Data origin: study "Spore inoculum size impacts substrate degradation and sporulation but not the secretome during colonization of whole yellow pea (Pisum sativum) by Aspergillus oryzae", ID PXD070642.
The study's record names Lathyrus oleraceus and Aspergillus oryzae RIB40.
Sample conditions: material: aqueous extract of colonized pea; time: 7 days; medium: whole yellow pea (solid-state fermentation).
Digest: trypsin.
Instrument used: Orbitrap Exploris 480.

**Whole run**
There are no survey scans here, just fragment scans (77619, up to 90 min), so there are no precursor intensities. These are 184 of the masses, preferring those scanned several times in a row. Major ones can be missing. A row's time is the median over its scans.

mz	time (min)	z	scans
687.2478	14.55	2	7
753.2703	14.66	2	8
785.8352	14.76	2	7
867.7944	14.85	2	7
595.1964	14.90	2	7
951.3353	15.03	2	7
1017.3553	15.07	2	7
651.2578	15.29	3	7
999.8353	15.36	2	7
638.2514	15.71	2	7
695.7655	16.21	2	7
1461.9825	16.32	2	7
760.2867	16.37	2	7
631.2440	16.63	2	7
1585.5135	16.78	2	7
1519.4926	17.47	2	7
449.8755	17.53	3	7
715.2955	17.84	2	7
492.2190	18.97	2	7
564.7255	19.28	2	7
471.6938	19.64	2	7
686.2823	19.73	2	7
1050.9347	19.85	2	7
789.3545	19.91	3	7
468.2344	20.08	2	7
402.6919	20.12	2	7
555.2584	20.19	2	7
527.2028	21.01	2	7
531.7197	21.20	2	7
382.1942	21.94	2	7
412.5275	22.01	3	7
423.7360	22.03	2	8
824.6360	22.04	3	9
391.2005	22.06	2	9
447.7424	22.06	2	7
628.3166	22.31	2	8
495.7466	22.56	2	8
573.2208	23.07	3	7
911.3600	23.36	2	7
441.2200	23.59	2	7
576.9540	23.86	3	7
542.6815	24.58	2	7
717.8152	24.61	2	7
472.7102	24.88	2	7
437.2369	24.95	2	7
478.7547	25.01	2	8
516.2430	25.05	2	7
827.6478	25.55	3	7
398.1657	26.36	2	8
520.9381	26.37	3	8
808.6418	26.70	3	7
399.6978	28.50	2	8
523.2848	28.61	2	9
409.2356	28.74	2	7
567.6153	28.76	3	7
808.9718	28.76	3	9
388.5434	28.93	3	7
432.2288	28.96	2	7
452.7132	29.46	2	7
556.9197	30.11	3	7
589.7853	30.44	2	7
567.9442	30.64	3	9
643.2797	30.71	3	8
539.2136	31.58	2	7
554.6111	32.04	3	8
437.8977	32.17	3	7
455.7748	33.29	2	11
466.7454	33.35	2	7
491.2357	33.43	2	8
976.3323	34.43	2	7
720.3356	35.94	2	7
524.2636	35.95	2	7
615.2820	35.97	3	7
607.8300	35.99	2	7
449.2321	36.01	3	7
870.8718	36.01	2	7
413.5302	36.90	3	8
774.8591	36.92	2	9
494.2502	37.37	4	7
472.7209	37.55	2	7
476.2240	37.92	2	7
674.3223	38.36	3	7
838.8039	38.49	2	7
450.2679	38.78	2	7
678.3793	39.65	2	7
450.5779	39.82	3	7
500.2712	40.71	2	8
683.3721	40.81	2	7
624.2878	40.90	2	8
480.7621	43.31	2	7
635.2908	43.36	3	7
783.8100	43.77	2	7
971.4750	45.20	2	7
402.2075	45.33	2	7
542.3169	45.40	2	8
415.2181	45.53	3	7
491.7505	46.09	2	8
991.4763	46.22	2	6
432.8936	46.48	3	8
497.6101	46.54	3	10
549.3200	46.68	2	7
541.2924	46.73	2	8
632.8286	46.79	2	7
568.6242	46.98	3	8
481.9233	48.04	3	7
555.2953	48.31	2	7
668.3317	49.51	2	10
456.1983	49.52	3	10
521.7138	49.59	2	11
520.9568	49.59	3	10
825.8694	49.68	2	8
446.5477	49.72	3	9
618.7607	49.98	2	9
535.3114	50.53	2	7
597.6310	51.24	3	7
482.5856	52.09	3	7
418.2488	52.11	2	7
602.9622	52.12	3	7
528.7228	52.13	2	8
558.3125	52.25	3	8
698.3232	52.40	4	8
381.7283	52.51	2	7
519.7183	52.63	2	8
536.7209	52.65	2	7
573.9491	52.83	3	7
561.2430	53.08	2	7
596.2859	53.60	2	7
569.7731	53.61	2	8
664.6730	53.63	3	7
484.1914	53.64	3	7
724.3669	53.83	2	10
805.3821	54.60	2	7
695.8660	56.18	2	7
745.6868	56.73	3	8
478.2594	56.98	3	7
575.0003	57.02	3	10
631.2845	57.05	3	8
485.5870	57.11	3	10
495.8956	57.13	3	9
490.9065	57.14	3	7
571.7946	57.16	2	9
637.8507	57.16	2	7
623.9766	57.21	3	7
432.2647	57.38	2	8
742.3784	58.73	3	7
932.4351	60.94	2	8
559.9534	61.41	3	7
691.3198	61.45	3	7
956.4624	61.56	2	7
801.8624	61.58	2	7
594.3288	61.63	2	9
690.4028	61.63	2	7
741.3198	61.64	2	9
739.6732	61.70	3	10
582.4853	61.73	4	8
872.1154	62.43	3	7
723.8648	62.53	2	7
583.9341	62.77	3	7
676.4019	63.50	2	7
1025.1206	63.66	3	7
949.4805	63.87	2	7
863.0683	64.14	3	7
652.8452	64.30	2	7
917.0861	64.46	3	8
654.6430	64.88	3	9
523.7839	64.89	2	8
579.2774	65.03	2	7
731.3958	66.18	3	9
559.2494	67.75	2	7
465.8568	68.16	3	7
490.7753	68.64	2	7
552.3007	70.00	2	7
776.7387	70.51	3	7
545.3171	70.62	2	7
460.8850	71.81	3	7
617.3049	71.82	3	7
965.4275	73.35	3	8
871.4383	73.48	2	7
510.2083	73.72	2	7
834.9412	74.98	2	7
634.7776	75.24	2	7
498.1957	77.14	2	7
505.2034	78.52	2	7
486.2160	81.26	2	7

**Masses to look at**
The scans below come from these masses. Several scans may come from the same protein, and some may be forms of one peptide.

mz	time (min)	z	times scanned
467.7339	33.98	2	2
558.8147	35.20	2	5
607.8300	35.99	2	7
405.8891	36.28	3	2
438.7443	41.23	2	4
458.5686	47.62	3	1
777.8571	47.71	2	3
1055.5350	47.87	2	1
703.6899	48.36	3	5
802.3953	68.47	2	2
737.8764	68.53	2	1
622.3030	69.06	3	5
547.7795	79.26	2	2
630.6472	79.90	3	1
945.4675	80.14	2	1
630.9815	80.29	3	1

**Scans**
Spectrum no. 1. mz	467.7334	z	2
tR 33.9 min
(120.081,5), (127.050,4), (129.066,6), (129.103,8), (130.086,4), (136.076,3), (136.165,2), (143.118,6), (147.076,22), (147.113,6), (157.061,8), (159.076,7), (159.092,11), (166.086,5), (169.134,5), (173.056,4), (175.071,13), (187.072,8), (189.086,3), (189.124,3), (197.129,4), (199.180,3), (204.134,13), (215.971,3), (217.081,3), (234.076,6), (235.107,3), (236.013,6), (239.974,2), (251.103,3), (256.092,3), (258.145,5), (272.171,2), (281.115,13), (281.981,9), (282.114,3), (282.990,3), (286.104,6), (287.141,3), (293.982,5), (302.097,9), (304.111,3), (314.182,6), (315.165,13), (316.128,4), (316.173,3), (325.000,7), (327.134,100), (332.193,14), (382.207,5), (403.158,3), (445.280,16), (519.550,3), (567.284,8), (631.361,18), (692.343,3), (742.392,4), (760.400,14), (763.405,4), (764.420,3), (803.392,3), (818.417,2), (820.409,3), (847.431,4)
Labelled peaks: 147.113 y1; 204.134 y2; 332.193 y3; 445.280 y4; 631.361 y5; 760.400 y6; 847.431 y7; 175.071 b2; 304.111 b3; 129.103 y1-H2O; 130.086 y1-NH3; 314.182 y3-H2O; 315.165 y3-NH3; 742.392 y6-H2O; 157.061 b2-H2O; 286.104 b3-H2O; 147.076 a2; 159.092 Imm-W
Sequence: SSEWLQGK (prob. 99%)
Protein: Leucine aminopeptidase A (lapA, Q2U1F3)

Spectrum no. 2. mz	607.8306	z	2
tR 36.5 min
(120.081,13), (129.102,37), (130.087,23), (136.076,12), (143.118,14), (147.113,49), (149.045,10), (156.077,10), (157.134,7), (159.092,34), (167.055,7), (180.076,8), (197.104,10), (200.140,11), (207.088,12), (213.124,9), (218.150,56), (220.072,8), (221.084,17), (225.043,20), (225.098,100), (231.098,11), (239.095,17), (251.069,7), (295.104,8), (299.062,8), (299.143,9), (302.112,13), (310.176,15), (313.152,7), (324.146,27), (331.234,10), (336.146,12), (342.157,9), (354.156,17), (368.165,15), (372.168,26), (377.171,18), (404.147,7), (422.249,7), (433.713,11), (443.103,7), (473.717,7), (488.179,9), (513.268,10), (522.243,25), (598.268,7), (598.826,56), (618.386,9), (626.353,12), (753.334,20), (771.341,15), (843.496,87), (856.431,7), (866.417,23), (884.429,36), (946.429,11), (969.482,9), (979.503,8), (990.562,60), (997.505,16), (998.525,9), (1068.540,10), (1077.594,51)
Labelled peaks: 147.113 y1; 218.150 y2; 331.234 y3; 618.386 y6; 843.496 y8; 422.249 y8++; 990.562 y9; 1077.594 y10; 225.098 b2; 372.168 b3; 299.143 b5++; 771.341 b7; 884.429 b8; 997.505 b9; 1068.540 b10; 129.102 y1-H2O; 130.087 y1-NH3; 200.140 y2-H2O; 207.088 b2-H2O; 354.156 b3-H2O; 753.334 b7-H2O; 377.171 b7-H2O++; 866.417 b8-H2O; 433.713 b8-H2O++; 979.503 b9-H2O; 197.104 a2; 856.431 a8; 598.826 parent-H2O++; 313.152 internal PQS; 513.268 internal PQSSL; 626.353 internal PQSSLI; 120.081 Imm-F
Sequence: HSFPQSSLIAK (prob. 99%)
Protein: Leucine aminopeptidase A (lapA, Q2U1F3)

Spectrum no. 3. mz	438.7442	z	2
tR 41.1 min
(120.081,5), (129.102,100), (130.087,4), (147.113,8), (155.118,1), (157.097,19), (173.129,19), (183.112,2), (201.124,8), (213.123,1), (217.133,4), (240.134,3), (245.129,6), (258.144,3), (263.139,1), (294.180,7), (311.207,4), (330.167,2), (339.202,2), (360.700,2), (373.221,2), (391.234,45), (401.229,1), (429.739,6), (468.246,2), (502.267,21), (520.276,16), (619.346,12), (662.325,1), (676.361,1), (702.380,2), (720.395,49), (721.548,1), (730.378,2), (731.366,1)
Labelled peaks: 147.113 y1; 294.180 y2; 391.234 y3; 520.276 y4; 619.346 y5; 720.395 y6; 360.700 y6++; 157.097 b2; 258.144 b3; 730.378 b7; 130.087 y1-NH3; 373.221 y3-H2O; 502.267 y4-H2O; 702.380 y6-H2O; 401.229 y7-H2O++; 240.134 b3-H2O; 339.202 b4-H2O; 468.246 b5-H2O; 129.102 a2; 429.739 parent-H2O++; 173.129 internal VT-CO; 183.112 internal VT-H2O; 201.124 internal VT; 217.133 internal PF-CO; 245.129 internal PF; 330.167 internal TVE; 120.081 Imm-F
Sequence: GVTVEPFK (prob. 99%)
Protein: Leucine aminopeptidase A (lapA, Q2U1F3)

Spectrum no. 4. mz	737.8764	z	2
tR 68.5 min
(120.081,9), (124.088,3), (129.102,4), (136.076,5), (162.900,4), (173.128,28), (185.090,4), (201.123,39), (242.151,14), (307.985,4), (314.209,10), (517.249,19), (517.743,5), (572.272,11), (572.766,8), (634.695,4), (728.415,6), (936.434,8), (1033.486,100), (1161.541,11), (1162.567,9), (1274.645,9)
Labelled peaks: 936.434 y7; 1033.486 y8; 517.249 y8++; 1161.541 y9; 1274.645 y10; 201.123 b2; 314.209 b3; 572.272 y9-H2O++; 572.766 y9-NH3++; 173.128 a2; 242.151 internal LQ; 120.081 Imm-F
Sequence: TVLQPFSEFHNR (prob. 85%)
Protein: Leucine aminopeptidase A (lapA, Q2U1F3)

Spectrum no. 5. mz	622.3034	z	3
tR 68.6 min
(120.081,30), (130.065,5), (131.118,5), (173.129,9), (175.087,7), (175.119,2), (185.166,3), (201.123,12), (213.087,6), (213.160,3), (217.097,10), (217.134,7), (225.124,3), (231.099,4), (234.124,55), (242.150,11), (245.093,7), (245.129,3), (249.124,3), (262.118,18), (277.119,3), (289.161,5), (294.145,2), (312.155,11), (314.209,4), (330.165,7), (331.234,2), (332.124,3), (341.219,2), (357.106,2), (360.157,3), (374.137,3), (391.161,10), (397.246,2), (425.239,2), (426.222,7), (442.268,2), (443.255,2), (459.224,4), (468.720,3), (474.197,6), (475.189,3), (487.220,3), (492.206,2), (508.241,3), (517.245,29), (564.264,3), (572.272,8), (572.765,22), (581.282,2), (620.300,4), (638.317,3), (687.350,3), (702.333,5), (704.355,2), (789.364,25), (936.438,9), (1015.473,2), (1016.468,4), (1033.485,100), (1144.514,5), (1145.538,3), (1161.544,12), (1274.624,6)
Relative to scan 4, this peptide measures about 390.15 Da heavier. The peaks in common include that scan's y7, y8, y8++, y9 and y10. Shifted by that mass: that scan's b3 to 704.355 (b6 here).
Labelled peaks: 175.119 y1; 289.161 y2; 426.222 y3; 702.333 y5; 789.364 y6; 936.438 y7; 468.720 y7++; 1033.485 y8; 517.245 y8++; 1161.544 y9; 581.282 y9++; 1274.624 y10; 687.350 y11++; 262.118 b2; 391.161 b3; 492.206 b4; 704.355 b6; 1015.473 y8-H2O; 1016.468 y8-NH3; 508.241 y8-H2O++; 1144.514 y9-NH3; 572.272 y9-H2O++; 572.765 y9-NH3++; 245.093 b2-NH3; 374.137 b3-NH3; 474.197 b4-H2O; 234.124 a2; 173.129 internal TV-CO; 185.166 internal VL-CO; 201.123 internal TV; 213.087 internal ET-H2O; 213.160 internal VL; 217.134 internal PF-CO; 231.099 internal ET; 242.150 internal LQ; 245.129 internal PF; 249.124 internal FE-CO; 277.119 internal FE; 312.155 internal ETV-H2O; 314.209 internal TVL; 330.165 internal ETV; 341.219 internal VLQ; 442.268 internal TVLQ; 120.081 Imm-F
Sequence: NFETVLQPFSEFHNR (prob. 99%)
Protein: Leucine aminopeptidase A (lapA, Q2U1F3)

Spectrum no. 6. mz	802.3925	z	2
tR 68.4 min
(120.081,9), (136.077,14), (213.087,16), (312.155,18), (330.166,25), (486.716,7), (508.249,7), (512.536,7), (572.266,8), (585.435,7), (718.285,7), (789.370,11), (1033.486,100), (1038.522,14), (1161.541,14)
Compared with scan 5, this peptide measures about 261.12 Da lighter. Shared peaks include that scan's y6, y8 and y9.
Labelled peaks: 789.370 y6; 1033.486 y8; 1161.541 y9; 330.166 b3; 508.249 y8-H2O++; 572.266 y9-H2O++; 213.087 b2-H2O; 312.155 b3-H2O; 120.081 Imm-F
Sequence: ETVLQPFSEFHNR (prob. 90%)
Protein: Leucine aminopeptidase A (lapA, Q2U1F3)

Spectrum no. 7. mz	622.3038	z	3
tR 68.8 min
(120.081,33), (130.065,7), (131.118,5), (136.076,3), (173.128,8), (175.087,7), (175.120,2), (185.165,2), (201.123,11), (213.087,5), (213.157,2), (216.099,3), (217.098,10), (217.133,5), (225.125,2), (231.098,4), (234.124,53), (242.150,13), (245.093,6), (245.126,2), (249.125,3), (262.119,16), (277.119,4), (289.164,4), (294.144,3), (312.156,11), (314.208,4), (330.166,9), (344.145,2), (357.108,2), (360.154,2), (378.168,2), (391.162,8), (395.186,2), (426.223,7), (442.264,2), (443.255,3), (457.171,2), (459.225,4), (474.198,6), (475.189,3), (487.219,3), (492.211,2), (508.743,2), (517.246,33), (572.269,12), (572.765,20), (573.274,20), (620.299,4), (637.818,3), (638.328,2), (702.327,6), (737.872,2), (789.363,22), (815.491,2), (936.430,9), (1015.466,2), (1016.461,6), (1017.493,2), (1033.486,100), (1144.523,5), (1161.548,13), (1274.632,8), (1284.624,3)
Same precursor as scan 5 and at about the same time. Shared peaks include scan 5's y3, y5, y6, y7, y8, y8++, y9 and y10.
Labelled peaks: 175.120 y1; 289.164 y2; 426.223 y3; 702.327 y5; 789.363 y6; 395.186 y6++; 936.430 y7; 1033.486 y8; 517.246 y8++; 1161.548 y9; 1274.632 y10; 637.818 y10++; 737.872 y12++; 262.119 b2; 391.162 b3; 492.211 b4; 1015.466 y8-H2O; 1016.461 y8-NH3; 1144.523 y9-NH3; 572.269 y9-H2O++; 572.765 y9-NH3++; 245.093 b2-NH3; 474.198 b4-H2O; 475.189 b4-NH3; 573.274 b5-H2O; 234.124 a2; 173.128 internal TV-CO; 201.123 internal TV; 213.087 internal ET-H2O; 231.098 internal ET; 242.150 internal LQ; 249.125 internal FE-CO; 277.119 internal FE; 312.156 internal ETV-H2O; 314.208 internal TVL; 330.166 internal ETV; 360.154 internal FET-H2O; 378.168 internal FET; 442.264 internal TVLQ; 120.081 Imm-F
Sequence: NFETVLQPFSEFHNR (prob. 99%)
Protein: Leucine aminopeptidase A (lapA, Q2U1F3)

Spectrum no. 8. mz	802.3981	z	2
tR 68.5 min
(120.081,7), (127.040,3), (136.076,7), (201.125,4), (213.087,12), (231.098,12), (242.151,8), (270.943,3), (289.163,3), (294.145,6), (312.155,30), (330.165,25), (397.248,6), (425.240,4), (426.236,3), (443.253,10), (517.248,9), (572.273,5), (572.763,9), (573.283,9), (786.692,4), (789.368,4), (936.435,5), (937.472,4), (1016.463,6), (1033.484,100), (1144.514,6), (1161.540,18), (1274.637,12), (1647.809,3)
Same precursor as scan 6 and at about the same time. Recurring here: scan 6's b3, y6, y8 and y9.
Labelled peaks: 289.163 y2; 573.283 y4; 789.368 y6; 936.435 y7; 1033.484 y8; 517.248 y8++; 1161.540 y9; 1274.637 y10; 231.098 b2; 330.165 b3; 443.253 b4; 1016.463 y8-NH3; 1144.514 y9-NH3; 572.273 y9-H2O++; 572.763 y9-NH3++; 213.087 b2-H2O; 312.155 b3-H2O; 425.240 b4-H2O; 201.125 internal TV; 242.151 internal LQ; 120.081 Imm-F
Sequence: ETVLQPFSEFHNR (prob. 99%)
Protein: Leucine aminopeptidase A (lapA, Q2U1F3)

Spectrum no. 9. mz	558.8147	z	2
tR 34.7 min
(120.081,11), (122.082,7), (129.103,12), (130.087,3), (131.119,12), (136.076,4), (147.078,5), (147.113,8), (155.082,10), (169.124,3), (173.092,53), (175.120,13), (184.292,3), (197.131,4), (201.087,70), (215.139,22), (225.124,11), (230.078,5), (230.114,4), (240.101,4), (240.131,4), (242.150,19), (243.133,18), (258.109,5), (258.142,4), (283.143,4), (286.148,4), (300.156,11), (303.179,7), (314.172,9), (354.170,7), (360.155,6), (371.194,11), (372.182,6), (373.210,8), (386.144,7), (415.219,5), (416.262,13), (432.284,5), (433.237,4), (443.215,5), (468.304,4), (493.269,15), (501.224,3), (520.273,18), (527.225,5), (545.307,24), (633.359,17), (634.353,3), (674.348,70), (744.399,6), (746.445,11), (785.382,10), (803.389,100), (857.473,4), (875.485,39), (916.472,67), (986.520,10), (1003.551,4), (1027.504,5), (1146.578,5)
Labelled peaks: 147.113 y1; 433.237 y5; 520.273 y6; 633.359 y7; 746.445 y8; 875.485 y9; 1003.551 y10; 242.150 b2; 371.194 b3; 129.103 y1-H2O; 130.087 y1-NH3; 258.142 y3-NH3; 857.473 y9-H2O; 986.520 y10-NH3; 493.269 y10-H2O++; 225.124 b2-NH3; 354.170 b3-NH3
Sequence: IQEIISASGAK (prob. 99%)
Protein: Leucine aminopeptidase A (lapA, Q2U1F3)
Probable co-eluting peptide: AEIEEELQR (2+), giving 175.120 y1; 201.087 b2; 303.179 y2; 314.172 b3; 416.262 y3; 443.215 b4; 545.307 y4; 674.348 y5; 803.389 y6; 916.472 y7

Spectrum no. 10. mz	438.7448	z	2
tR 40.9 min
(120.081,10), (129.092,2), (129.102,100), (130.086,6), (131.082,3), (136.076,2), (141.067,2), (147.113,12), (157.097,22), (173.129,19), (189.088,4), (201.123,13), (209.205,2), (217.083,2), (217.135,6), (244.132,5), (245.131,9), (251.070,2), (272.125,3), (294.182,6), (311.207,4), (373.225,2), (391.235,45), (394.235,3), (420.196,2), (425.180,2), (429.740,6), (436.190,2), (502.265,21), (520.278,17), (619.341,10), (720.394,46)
Same precursor as scan 3 and at about the same time. The peaks in common include scan 3's b2, y1, y2, y3, y4, y5 and y6.
Labelled peaks: 147.113 y1; 294.182 y2; 391.235 y3; 520.278 y4; 619.341 y5; 720.394 y6; 157.097 b2; 130.086 y1-NH3; 373.225 y3-H2O; 502.265 y4-H2O; 129.102 a2; 429.740 parent-H2O++; 173.129 internal VT-CO; 201.123 internal VT; 217.135 internal PF-CO; 245.131 internal PF; 120.081 Imm-F
Sequence: GVTVEPFK (prob. 99%)
Protein: Leucine aminopeptidase A (lapA, Q2U1F3)

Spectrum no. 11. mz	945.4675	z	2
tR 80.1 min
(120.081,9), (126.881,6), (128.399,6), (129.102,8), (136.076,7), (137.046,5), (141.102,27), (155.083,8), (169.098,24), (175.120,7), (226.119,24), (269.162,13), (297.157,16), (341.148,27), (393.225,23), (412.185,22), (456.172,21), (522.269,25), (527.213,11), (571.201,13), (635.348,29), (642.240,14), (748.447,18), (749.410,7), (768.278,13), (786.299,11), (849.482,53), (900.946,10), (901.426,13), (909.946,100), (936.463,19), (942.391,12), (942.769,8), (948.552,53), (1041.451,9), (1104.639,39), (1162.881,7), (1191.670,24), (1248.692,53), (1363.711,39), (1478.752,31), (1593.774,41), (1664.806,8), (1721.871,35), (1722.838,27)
Labelled peaks: 175.120 y1; 393.225 y3; 522.269 y4; 635.348 y5; 748.447 y6; 849.482 y7; 948.552 y8; 1104.639 y10; 1191.670 y11; 1248.692 y12; 1363.711 y13; 1478.752 y14; 1593.774 y15; 1664.806 y16; 909.946 y18++; 169.098 b2; 226.119 b3; 297.157 b4; 412.185 b5; 527.213 b6; 642.240 b7; 786.299 b9; 942.391 b11; 1041.451 b12; 900.946 y18-H2O++; 901.426 y18-NH3++; 768.278 b9-H2O; 141.102 a2; 269.162 a4; 936.463 parent-H2O++; 155.083 internal PG; 341.148 internal PGAD; 456.172 internal PGADD; 571.201 internal PGADDD; 120.081 Imm-F
Sequence: APGADDDGSGVVTILEAFR (prob. 99%)
Protein: Leucine aminopeptidase A (lapA, Q2U1F3)

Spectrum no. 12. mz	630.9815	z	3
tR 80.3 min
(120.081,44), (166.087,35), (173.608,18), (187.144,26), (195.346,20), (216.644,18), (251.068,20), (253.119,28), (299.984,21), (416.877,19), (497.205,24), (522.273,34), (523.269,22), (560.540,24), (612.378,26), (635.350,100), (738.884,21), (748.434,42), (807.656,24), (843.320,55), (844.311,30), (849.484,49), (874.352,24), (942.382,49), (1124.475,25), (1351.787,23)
Labelled peaks: 522.273 y4; 635.350 y5; 748.434 y6; 849.484 y7; 843.320 b10; 942.382 b11; 253.119 y4-NH3++; 1124.475 b13-H2O; 120.081 Imm-F
Sequence: APGADDDGSGVVTILEAFR selected as M+1 (prob. 90%)
Protein: Leucine aminopeptidase A (lapA, Q2U1F3)

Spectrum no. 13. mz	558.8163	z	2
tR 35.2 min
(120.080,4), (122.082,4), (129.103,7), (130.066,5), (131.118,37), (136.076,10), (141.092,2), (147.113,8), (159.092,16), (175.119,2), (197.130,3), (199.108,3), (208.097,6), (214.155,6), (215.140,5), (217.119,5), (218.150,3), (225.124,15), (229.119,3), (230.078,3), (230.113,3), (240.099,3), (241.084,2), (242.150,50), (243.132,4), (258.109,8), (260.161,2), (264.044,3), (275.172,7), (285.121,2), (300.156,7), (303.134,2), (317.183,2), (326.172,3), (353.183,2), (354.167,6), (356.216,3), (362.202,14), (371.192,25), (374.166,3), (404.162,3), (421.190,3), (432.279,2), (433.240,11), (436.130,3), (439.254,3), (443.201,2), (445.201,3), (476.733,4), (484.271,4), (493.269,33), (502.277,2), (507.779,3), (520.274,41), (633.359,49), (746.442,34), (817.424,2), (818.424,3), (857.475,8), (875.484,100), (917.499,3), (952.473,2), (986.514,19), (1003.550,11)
Same precursor as scan 9 and at about the same time. Shared peaks include that scan's b3, y1, y5, y6, y7, y8, y9 and y10.
Labelled peaks: 147.113 y1; 218.150 y2; 275.172 y3; 362.202 y4; 433.240 y5; 520.274 y6; 633.359 y7; 317.183 y7++; 746.442 y8; 875.484 y9; 1003.550 y10; 502.277 y10++; 242.150 b2; 371.192 b3; 484.271 b4; 129.103 y1-H2O; 857.475 y9-H2O; 986.514 y10-NH3; 493.269 y10-H2O++; 225.124 b2-NH3; 353.183 b3-H2O; 354.167 b3-NH3; 214.155 a2; 215.140 internal EI-CO; 230.113 internal QE-CO; 240.099 internal QE-H2O; 243.132 internal EI; 258.109 internal QE; 356.216 internal EII
Sequence: IQEIISASGAK (prob. 99%)
Protein: Leucine aminopeptidase A (lapA, Q2U1F3)

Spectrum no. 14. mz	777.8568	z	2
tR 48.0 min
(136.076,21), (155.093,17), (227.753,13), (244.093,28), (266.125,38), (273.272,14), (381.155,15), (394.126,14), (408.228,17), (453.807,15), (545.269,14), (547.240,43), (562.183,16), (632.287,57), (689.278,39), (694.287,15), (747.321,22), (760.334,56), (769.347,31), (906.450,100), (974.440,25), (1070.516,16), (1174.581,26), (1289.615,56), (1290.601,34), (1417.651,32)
Labelled peaks: 545.269 y5; 632.287 y6; 747.321 y7; 974.440 y9; 1174.581 y11; 1289.615 y12; 1417.651 y13; 266.125 b2; 381.155 b3; 1070.516 y10-NH3; 769.347 parent-NH3++; 244.093 internal QD
Sequence: HQDSINLDSPSEGR (prob. 99%)
Protein: Leucine aminopeptidase A (lapA, Q2U1F3)

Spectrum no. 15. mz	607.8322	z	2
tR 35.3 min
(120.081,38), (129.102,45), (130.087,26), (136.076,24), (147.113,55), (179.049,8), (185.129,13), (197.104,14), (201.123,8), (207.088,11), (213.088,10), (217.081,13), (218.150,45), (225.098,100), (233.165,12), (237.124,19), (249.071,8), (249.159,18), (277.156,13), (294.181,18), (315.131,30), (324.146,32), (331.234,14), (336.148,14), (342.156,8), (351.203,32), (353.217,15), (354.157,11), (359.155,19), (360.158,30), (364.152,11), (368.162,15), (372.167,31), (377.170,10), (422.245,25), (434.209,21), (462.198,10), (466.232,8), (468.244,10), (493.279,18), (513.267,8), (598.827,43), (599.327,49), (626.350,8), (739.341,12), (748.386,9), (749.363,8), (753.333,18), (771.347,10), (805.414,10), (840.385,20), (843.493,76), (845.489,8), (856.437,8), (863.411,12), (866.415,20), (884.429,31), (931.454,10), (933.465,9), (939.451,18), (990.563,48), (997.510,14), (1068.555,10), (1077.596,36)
Same precursor as scan 2. The peaks in common include that scan's b9, b10, y1, y2, y3, y8, y9 and y10.
Labelled peaks: 147.113 y1; 218.150 y2; 331.234 y3; 843.493 y8; 990.563 y9; 1077.596 y10; 225.098 b2; 372.167 b3; 771.347 b7; 884.429 b8; 997.510 b9; 1068.555 b10; 129.102 y1-H2O; 130.087 y1-NH3; 201.123 y2-NH3; 207.088 b2-H2O; 354.157 b3-H2O; 753.333 b7-H2O; 377.170 b7-H2O++; 866.415 b8-H2O; 197.104 a2; 856.437 a8; 598.827 parent-H2O++; 185.129 internal IA; 513.267 internal PQSSL; 626.350 internal PQSSLI; 120.081 Imm-F; 599.327 parent-H2O++ isotope
Sequence: HSFPQSSLIAK (prob. 99%)
Protein: Leucine aminopeptidase A (lapA, Q2U1F3)

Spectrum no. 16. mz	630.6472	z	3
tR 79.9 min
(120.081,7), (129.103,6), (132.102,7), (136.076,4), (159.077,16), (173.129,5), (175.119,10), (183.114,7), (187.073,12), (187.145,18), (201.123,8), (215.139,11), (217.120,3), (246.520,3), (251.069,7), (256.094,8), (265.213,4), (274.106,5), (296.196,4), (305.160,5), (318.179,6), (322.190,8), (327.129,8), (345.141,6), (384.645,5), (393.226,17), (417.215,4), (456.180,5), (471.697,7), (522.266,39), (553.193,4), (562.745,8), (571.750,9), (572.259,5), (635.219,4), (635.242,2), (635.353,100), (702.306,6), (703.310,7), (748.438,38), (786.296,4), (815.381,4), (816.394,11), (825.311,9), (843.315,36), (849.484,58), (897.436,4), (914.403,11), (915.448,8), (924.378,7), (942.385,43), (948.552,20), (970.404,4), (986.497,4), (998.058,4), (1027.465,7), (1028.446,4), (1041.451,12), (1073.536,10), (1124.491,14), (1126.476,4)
The same neutral mass as scan 11, at another charge and at about the same time. The peaks in common include scan 11's b12, y1, y3, y4, y5, y6, y7 and y8.
Labelled peaks: 175.119 y1; 322.190 y2; 393.226 y3; 522.266 y4; 635.353 y5; 318.179 y5++; 748.438 y6; 849.484 y7; 948.552 y8; 786.296 b9; 843.315 b10; 942.385 b11; 1041.451 b12; 305.160 y2-NH3; 825.311 b10-H2O; 924.378 b11-H2O; 1124.491 b13-H2O; 159.077 internal AD-CO; 173.129 internal VT-CO; 183.114 internal VT-H2O; 187.073 internal AD; 187.145 internal TI-CO; 201.123 internal VT; 215.139 internal TI; 120.081 Imm-F
Sequence: APGADDDGSGVVTILEAFR (prob. 99%)
Protein: Leucine aminopeptidase A (lapA, Q2U1F3)

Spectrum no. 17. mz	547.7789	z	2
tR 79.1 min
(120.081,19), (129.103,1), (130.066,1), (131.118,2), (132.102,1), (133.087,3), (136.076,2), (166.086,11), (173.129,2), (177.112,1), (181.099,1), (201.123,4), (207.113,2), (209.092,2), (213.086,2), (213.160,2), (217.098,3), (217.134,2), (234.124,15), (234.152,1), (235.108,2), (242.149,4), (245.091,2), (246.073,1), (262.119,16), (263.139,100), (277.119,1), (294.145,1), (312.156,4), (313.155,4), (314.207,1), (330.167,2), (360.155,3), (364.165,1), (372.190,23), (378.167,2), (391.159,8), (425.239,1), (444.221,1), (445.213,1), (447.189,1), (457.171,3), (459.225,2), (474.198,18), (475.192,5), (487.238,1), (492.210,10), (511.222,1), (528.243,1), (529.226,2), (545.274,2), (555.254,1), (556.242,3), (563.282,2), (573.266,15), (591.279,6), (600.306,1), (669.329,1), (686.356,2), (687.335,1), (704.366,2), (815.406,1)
Compared with scan 5, this peptide measures about 770.35 Da lighter. Shared peaks include that scan's b2, b3, b4 and b6. Moved by the same mass: scan 5's y8 to 263.139 (y2 here).
Labelled peaks: 166.086 y1; 263.139 y2; 262.119 b2; 391.159 b3; 492.210 b4; 591.279 b5; 704.366 b6; 245.091 b2-NH3; 474.198 b4-H2O; 573.266 b5-H2O; 686.356 b6-H2O; 687.335 b6-NH3; 234.124 a2; 563.282 a5; 173.129 internal TV-CO; 201.123 internal TV; 213.160 internal VL; 242.149 internal LQ; 277.119 internal FE; 312.156 internal ETV-H2O; 314.207 internal TVL; 330.167 internal ETV; 360.155 internal FET-H2O; 378.167 internal FET; 120.081 Imm-F
Sequence: NFETVLQPF (prob. 99%)
Protein: Leucine aminopeptidase A (lapA, Q2U1F3)

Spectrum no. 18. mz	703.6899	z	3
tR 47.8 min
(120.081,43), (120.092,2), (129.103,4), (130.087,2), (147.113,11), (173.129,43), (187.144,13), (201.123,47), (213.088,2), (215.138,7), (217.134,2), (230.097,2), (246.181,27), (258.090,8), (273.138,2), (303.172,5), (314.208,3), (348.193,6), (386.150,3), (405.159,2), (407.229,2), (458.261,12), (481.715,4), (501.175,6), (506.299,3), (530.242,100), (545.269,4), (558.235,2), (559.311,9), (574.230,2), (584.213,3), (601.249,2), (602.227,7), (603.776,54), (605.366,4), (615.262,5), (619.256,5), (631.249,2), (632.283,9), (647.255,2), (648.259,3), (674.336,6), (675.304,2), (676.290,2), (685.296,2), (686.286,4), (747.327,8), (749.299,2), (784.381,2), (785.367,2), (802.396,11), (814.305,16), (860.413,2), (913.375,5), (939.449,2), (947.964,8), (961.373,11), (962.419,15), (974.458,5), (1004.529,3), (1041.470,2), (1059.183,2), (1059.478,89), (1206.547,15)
Against scan 14, this peptide measures about 554.35 Da heavier. Recurring here: scan 14's y5, y7 and y9.
Labelled peaks: 545.269 y5; 273.138 y5++; 747.327 y7; 860.413 y8; 974.458 y9; 947.964 y18++; 215.138 b2; 314.208 b3; 559.311 b11-H2O++; 187.144 a2
Sequence: TIVLGAHQDSINLDSPSEGR (prob. 90%)
Protein: Leucine aminopeptidase A (lapA, Q2U1F3)
Probable co-eluting peptide: SIFPC[Carbamidomethyl]QDTPDVK (2+), giving 147.113 y1; 201.123 b2; 246.181 y2; 348.193 b3; 458.261 y4; 674.336 y6; 802.396 y7; 1059.478 y9; 1206.547 y10

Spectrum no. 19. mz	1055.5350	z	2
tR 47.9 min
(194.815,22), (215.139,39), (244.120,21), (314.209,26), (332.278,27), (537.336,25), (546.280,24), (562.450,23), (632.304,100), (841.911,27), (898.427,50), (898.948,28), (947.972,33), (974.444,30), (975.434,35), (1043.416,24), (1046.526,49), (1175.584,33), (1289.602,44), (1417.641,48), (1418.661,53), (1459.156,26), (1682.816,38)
Labelled peaks: 632.304 y6; 974.444 y9; 1289.602 y12; 1417.641 y13; 898.427 y17++; 947.972 y18++; 215.139 b2; 314.209 b3; 537.336 b6-H2O; 1046.526 parent-NH3++
Sequence: TIVLGAHQDSINLDSPSEGR selected as M+1 (prob. 90%)
Protein: Leucine aminopeptidase A (lapA, Q2U1F3)

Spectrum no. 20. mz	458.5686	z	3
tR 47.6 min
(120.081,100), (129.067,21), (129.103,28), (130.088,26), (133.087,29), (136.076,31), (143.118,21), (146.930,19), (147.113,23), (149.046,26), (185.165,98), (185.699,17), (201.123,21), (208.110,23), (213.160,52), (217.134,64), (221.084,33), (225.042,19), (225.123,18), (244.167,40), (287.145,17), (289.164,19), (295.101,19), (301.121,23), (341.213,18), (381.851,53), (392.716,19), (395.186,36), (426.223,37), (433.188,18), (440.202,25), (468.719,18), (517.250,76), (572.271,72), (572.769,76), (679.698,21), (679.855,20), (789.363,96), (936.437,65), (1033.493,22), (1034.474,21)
Against scan 4, the neutral mass is about 101.05 Da lighter. The peaks in common include that scan's y7, y8 and y8++. Moved by the same mass: that scan's b3 to 213.160 (b2 here).
Labelled peaks: 289.164 y2; 426.223 y3; 287.145 y4++; 789.363 y6; 395.186 y6++; 936.437 y7; 468.719 y7++; 1033.493 y8; 517.250 y8++; 213.160 b2; 341.213 b3; 572.271 y9-H2O++; 572.769 y9-NH3++; 185.165 a2; 120.081 Imm-F
Sequence: VLQPFSEFHNR (prob. 99%)
Protein: Leucine aminopeptidase A (lapA, Q2U1F3)

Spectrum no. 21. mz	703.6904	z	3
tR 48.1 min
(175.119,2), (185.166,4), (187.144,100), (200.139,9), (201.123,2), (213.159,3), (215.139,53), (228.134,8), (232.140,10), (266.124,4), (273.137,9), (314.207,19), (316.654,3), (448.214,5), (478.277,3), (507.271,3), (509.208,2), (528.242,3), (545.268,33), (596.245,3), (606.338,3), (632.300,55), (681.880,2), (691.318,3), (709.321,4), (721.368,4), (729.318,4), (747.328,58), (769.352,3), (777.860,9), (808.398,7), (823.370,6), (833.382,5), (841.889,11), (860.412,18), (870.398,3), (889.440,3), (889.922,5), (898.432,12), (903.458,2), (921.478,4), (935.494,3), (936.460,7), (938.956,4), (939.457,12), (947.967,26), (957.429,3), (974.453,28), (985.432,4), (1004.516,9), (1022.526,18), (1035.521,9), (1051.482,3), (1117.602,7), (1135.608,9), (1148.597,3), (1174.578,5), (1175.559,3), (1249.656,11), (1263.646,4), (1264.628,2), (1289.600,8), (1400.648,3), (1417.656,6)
Same precursor as scan 18 and at about the same time. Recurring here: scan 18's b2, b3, y5, y5++, y7, y8, y9 and y18++.
Labelled peaks: 175.119 y1; 232.140 y2; 448.214 y4; 545.268 y5; 273.137 y5++; 632.300 y6; 316.654 y6++; 747.328 y7; 860.412 y8; 974.453 y9; 1174.578 y11; 1289.600 y12; 1417.656 y13; 777.860 y14++; 841.889 y16++; 898.432 y17++; 947.967 y18++; 1004.516 y19++; 215.139 b2; 314.207 b3; 935.494 b9; 1022.526 b10; 1135.608 b11; 1249.656 b12; 939.457 b18++; 528.242 y5-NH3; 729.318 y7-H2O; 957.429 y9-NH3; 769.352 y14-NH3++; 833.382 y16-NH3++; 889.922 y17-NH3++; 938.956 y18-H2O++; 1117.602 b11-H2O; 187.144 a2; 185.166 internal IV-CO; 200.139 internal IN-CO; 201.123 internal SI; 213.159 internal IV; 228.134 internal IN; 266.124 internal HQ
Sequence: TIVLGAHQDSINLDSPSEGR (prob. 99%)
Protein: Leucine aminopeptidase A (lapA, Q2U1F3)

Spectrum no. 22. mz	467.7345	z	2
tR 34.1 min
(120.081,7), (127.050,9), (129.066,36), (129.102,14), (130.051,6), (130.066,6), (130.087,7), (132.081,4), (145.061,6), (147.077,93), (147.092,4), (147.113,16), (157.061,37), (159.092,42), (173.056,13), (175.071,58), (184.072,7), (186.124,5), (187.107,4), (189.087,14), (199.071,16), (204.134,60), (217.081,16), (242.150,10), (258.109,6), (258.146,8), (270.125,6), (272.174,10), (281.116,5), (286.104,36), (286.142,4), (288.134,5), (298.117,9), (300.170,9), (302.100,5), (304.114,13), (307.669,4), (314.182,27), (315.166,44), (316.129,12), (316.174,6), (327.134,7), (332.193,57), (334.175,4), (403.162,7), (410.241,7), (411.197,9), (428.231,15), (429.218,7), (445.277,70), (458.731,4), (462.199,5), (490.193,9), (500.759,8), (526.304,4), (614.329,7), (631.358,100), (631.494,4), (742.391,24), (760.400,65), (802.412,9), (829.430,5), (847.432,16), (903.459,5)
Same precursor as scan 1 and at about the same time. The peaks in common include scan 1's b3, y1, y2, y3, y4, y5, y6 and y7.
Labelled peaks: 147.113 y1; 204.134 y2; 332.193 y3; 445.277 y4; 631.358 y5; 760.400 y6; 847.432 y7; 175.071 b2; 304.114 b3; 490.193 b4; 129.102 y1-H2O; 130.087 y1-NH3; 186.124 y2-H2O; 187.107 y2-NH3; 314.182 y3-H2O; 315.166 y3-NH3; 614.329 y5-NH3; 307.669 y5-NH3++; 742.391 y6-H2O; 157.061 b2-H2O; 286.104 b3-H2O; 147.077 a2; 462.199 a4; 458.731 parent-H2O++; 189.087 internal SE-CO; 199.071 internal SE-H2O; 217.081 internal SE; 242.150 internal LQ; 272.174 internal WL-CO; 288.134 internal EW-CO; 298.117 internal EW-H2O; 300.170 internal WL; 316.129 internal EW; 403.162 internal SEW; 428.231 internal WLQ; 159.092 Imm-W
Sequence: SSEWLQGK (prob. 99%)
Protein: Leucine aminopeptidase A (lapA, Q2U1F3)

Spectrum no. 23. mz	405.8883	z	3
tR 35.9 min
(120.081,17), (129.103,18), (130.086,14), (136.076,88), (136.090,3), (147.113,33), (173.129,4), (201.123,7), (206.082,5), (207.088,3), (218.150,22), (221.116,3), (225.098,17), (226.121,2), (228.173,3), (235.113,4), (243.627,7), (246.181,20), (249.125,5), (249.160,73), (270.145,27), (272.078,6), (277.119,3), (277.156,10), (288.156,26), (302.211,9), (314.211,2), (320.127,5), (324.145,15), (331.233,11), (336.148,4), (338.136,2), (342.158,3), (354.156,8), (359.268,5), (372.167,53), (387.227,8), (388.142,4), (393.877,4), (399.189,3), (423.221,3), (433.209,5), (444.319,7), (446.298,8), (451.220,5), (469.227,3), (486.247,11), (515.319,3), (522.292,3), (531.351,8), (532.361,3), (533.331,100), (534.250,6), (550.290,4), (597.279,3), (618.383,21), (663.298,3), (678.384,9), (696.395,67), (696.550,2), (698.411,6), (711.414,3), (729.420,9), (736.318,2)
Labelled peaks: 147.113 y1; 218.150 y2; 331.233 y3; 444.319 y4; 531.351 y5; 618.383 y6; 225.098 b2; 372.167 b3; 235.113 b4++; 597.279 b5; 129.103 y1-H2O; 130.086 y1-NH3; 201.123 y2-NH3; 314.211 y3-NH3; 729.420 y7-NH3; 207.088 b2-H2O; 354.156 b3-H2O; 270.145 internal SSL-H2O; 288.156 internal SSL; 120.081 Imm-F
Sequence: HSFPQSSLIAK selected as M+1 (prob. 99%)
Protein: Leucine aminopeptidase A (lapA, Q2U1F3)

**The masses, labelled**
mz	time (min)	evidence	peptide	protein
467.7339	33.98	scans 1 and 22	SSEWLQGK	lapA
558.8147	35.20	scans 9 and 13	IQEIISASGAK	lapA
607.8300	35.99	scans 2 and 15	HSFPQSSLIAK	lapA
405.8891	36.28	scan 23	HSFPQSSLIAK selected as M+1	lapA
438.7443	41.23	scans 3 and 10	GVTVEPFK	lapA
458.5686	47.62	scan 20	VLQPFSEFHNR	lapA
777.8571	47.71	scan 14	HQDSINLDSPSEGR	lapA
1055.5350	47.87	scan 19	TIVLGAHQDSINLDSPSEGR selected as M+1	lapA
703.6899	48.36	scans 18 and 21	TIVLGAHQDSINLDSPSEGR	lapA
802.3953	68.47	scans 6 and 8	ETVLQPFSEFHNR	lapA
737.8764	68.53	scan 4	TVLQPFSEFHNR	lapA
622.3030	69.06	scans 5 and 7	NFETVLQPFSEFHNR	lapA
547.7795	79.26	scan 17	NFETVLQPF	lapA
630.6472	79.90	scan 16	APGADDDGSGVVTILEAFR	lapA
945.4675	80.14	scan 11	APGADDDGSGVVTILEAFR	lapA
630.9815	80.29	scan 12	APGADDDGSGVVTILEAFR selected as M+1	lapA

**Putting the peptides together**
- Scans 1, 2, 3, 4, 5, 6, 7, 8, 9, 10, 11, 12, 13, 14, 15, 16, 17, 18, 19, 20, 21, 22 and 23: 12 peptides of Leucine aminopeptidase A (lapA, Q2U1F3). These scans cover residues 101-115, 125-162 and 170-208 of its 377 residues.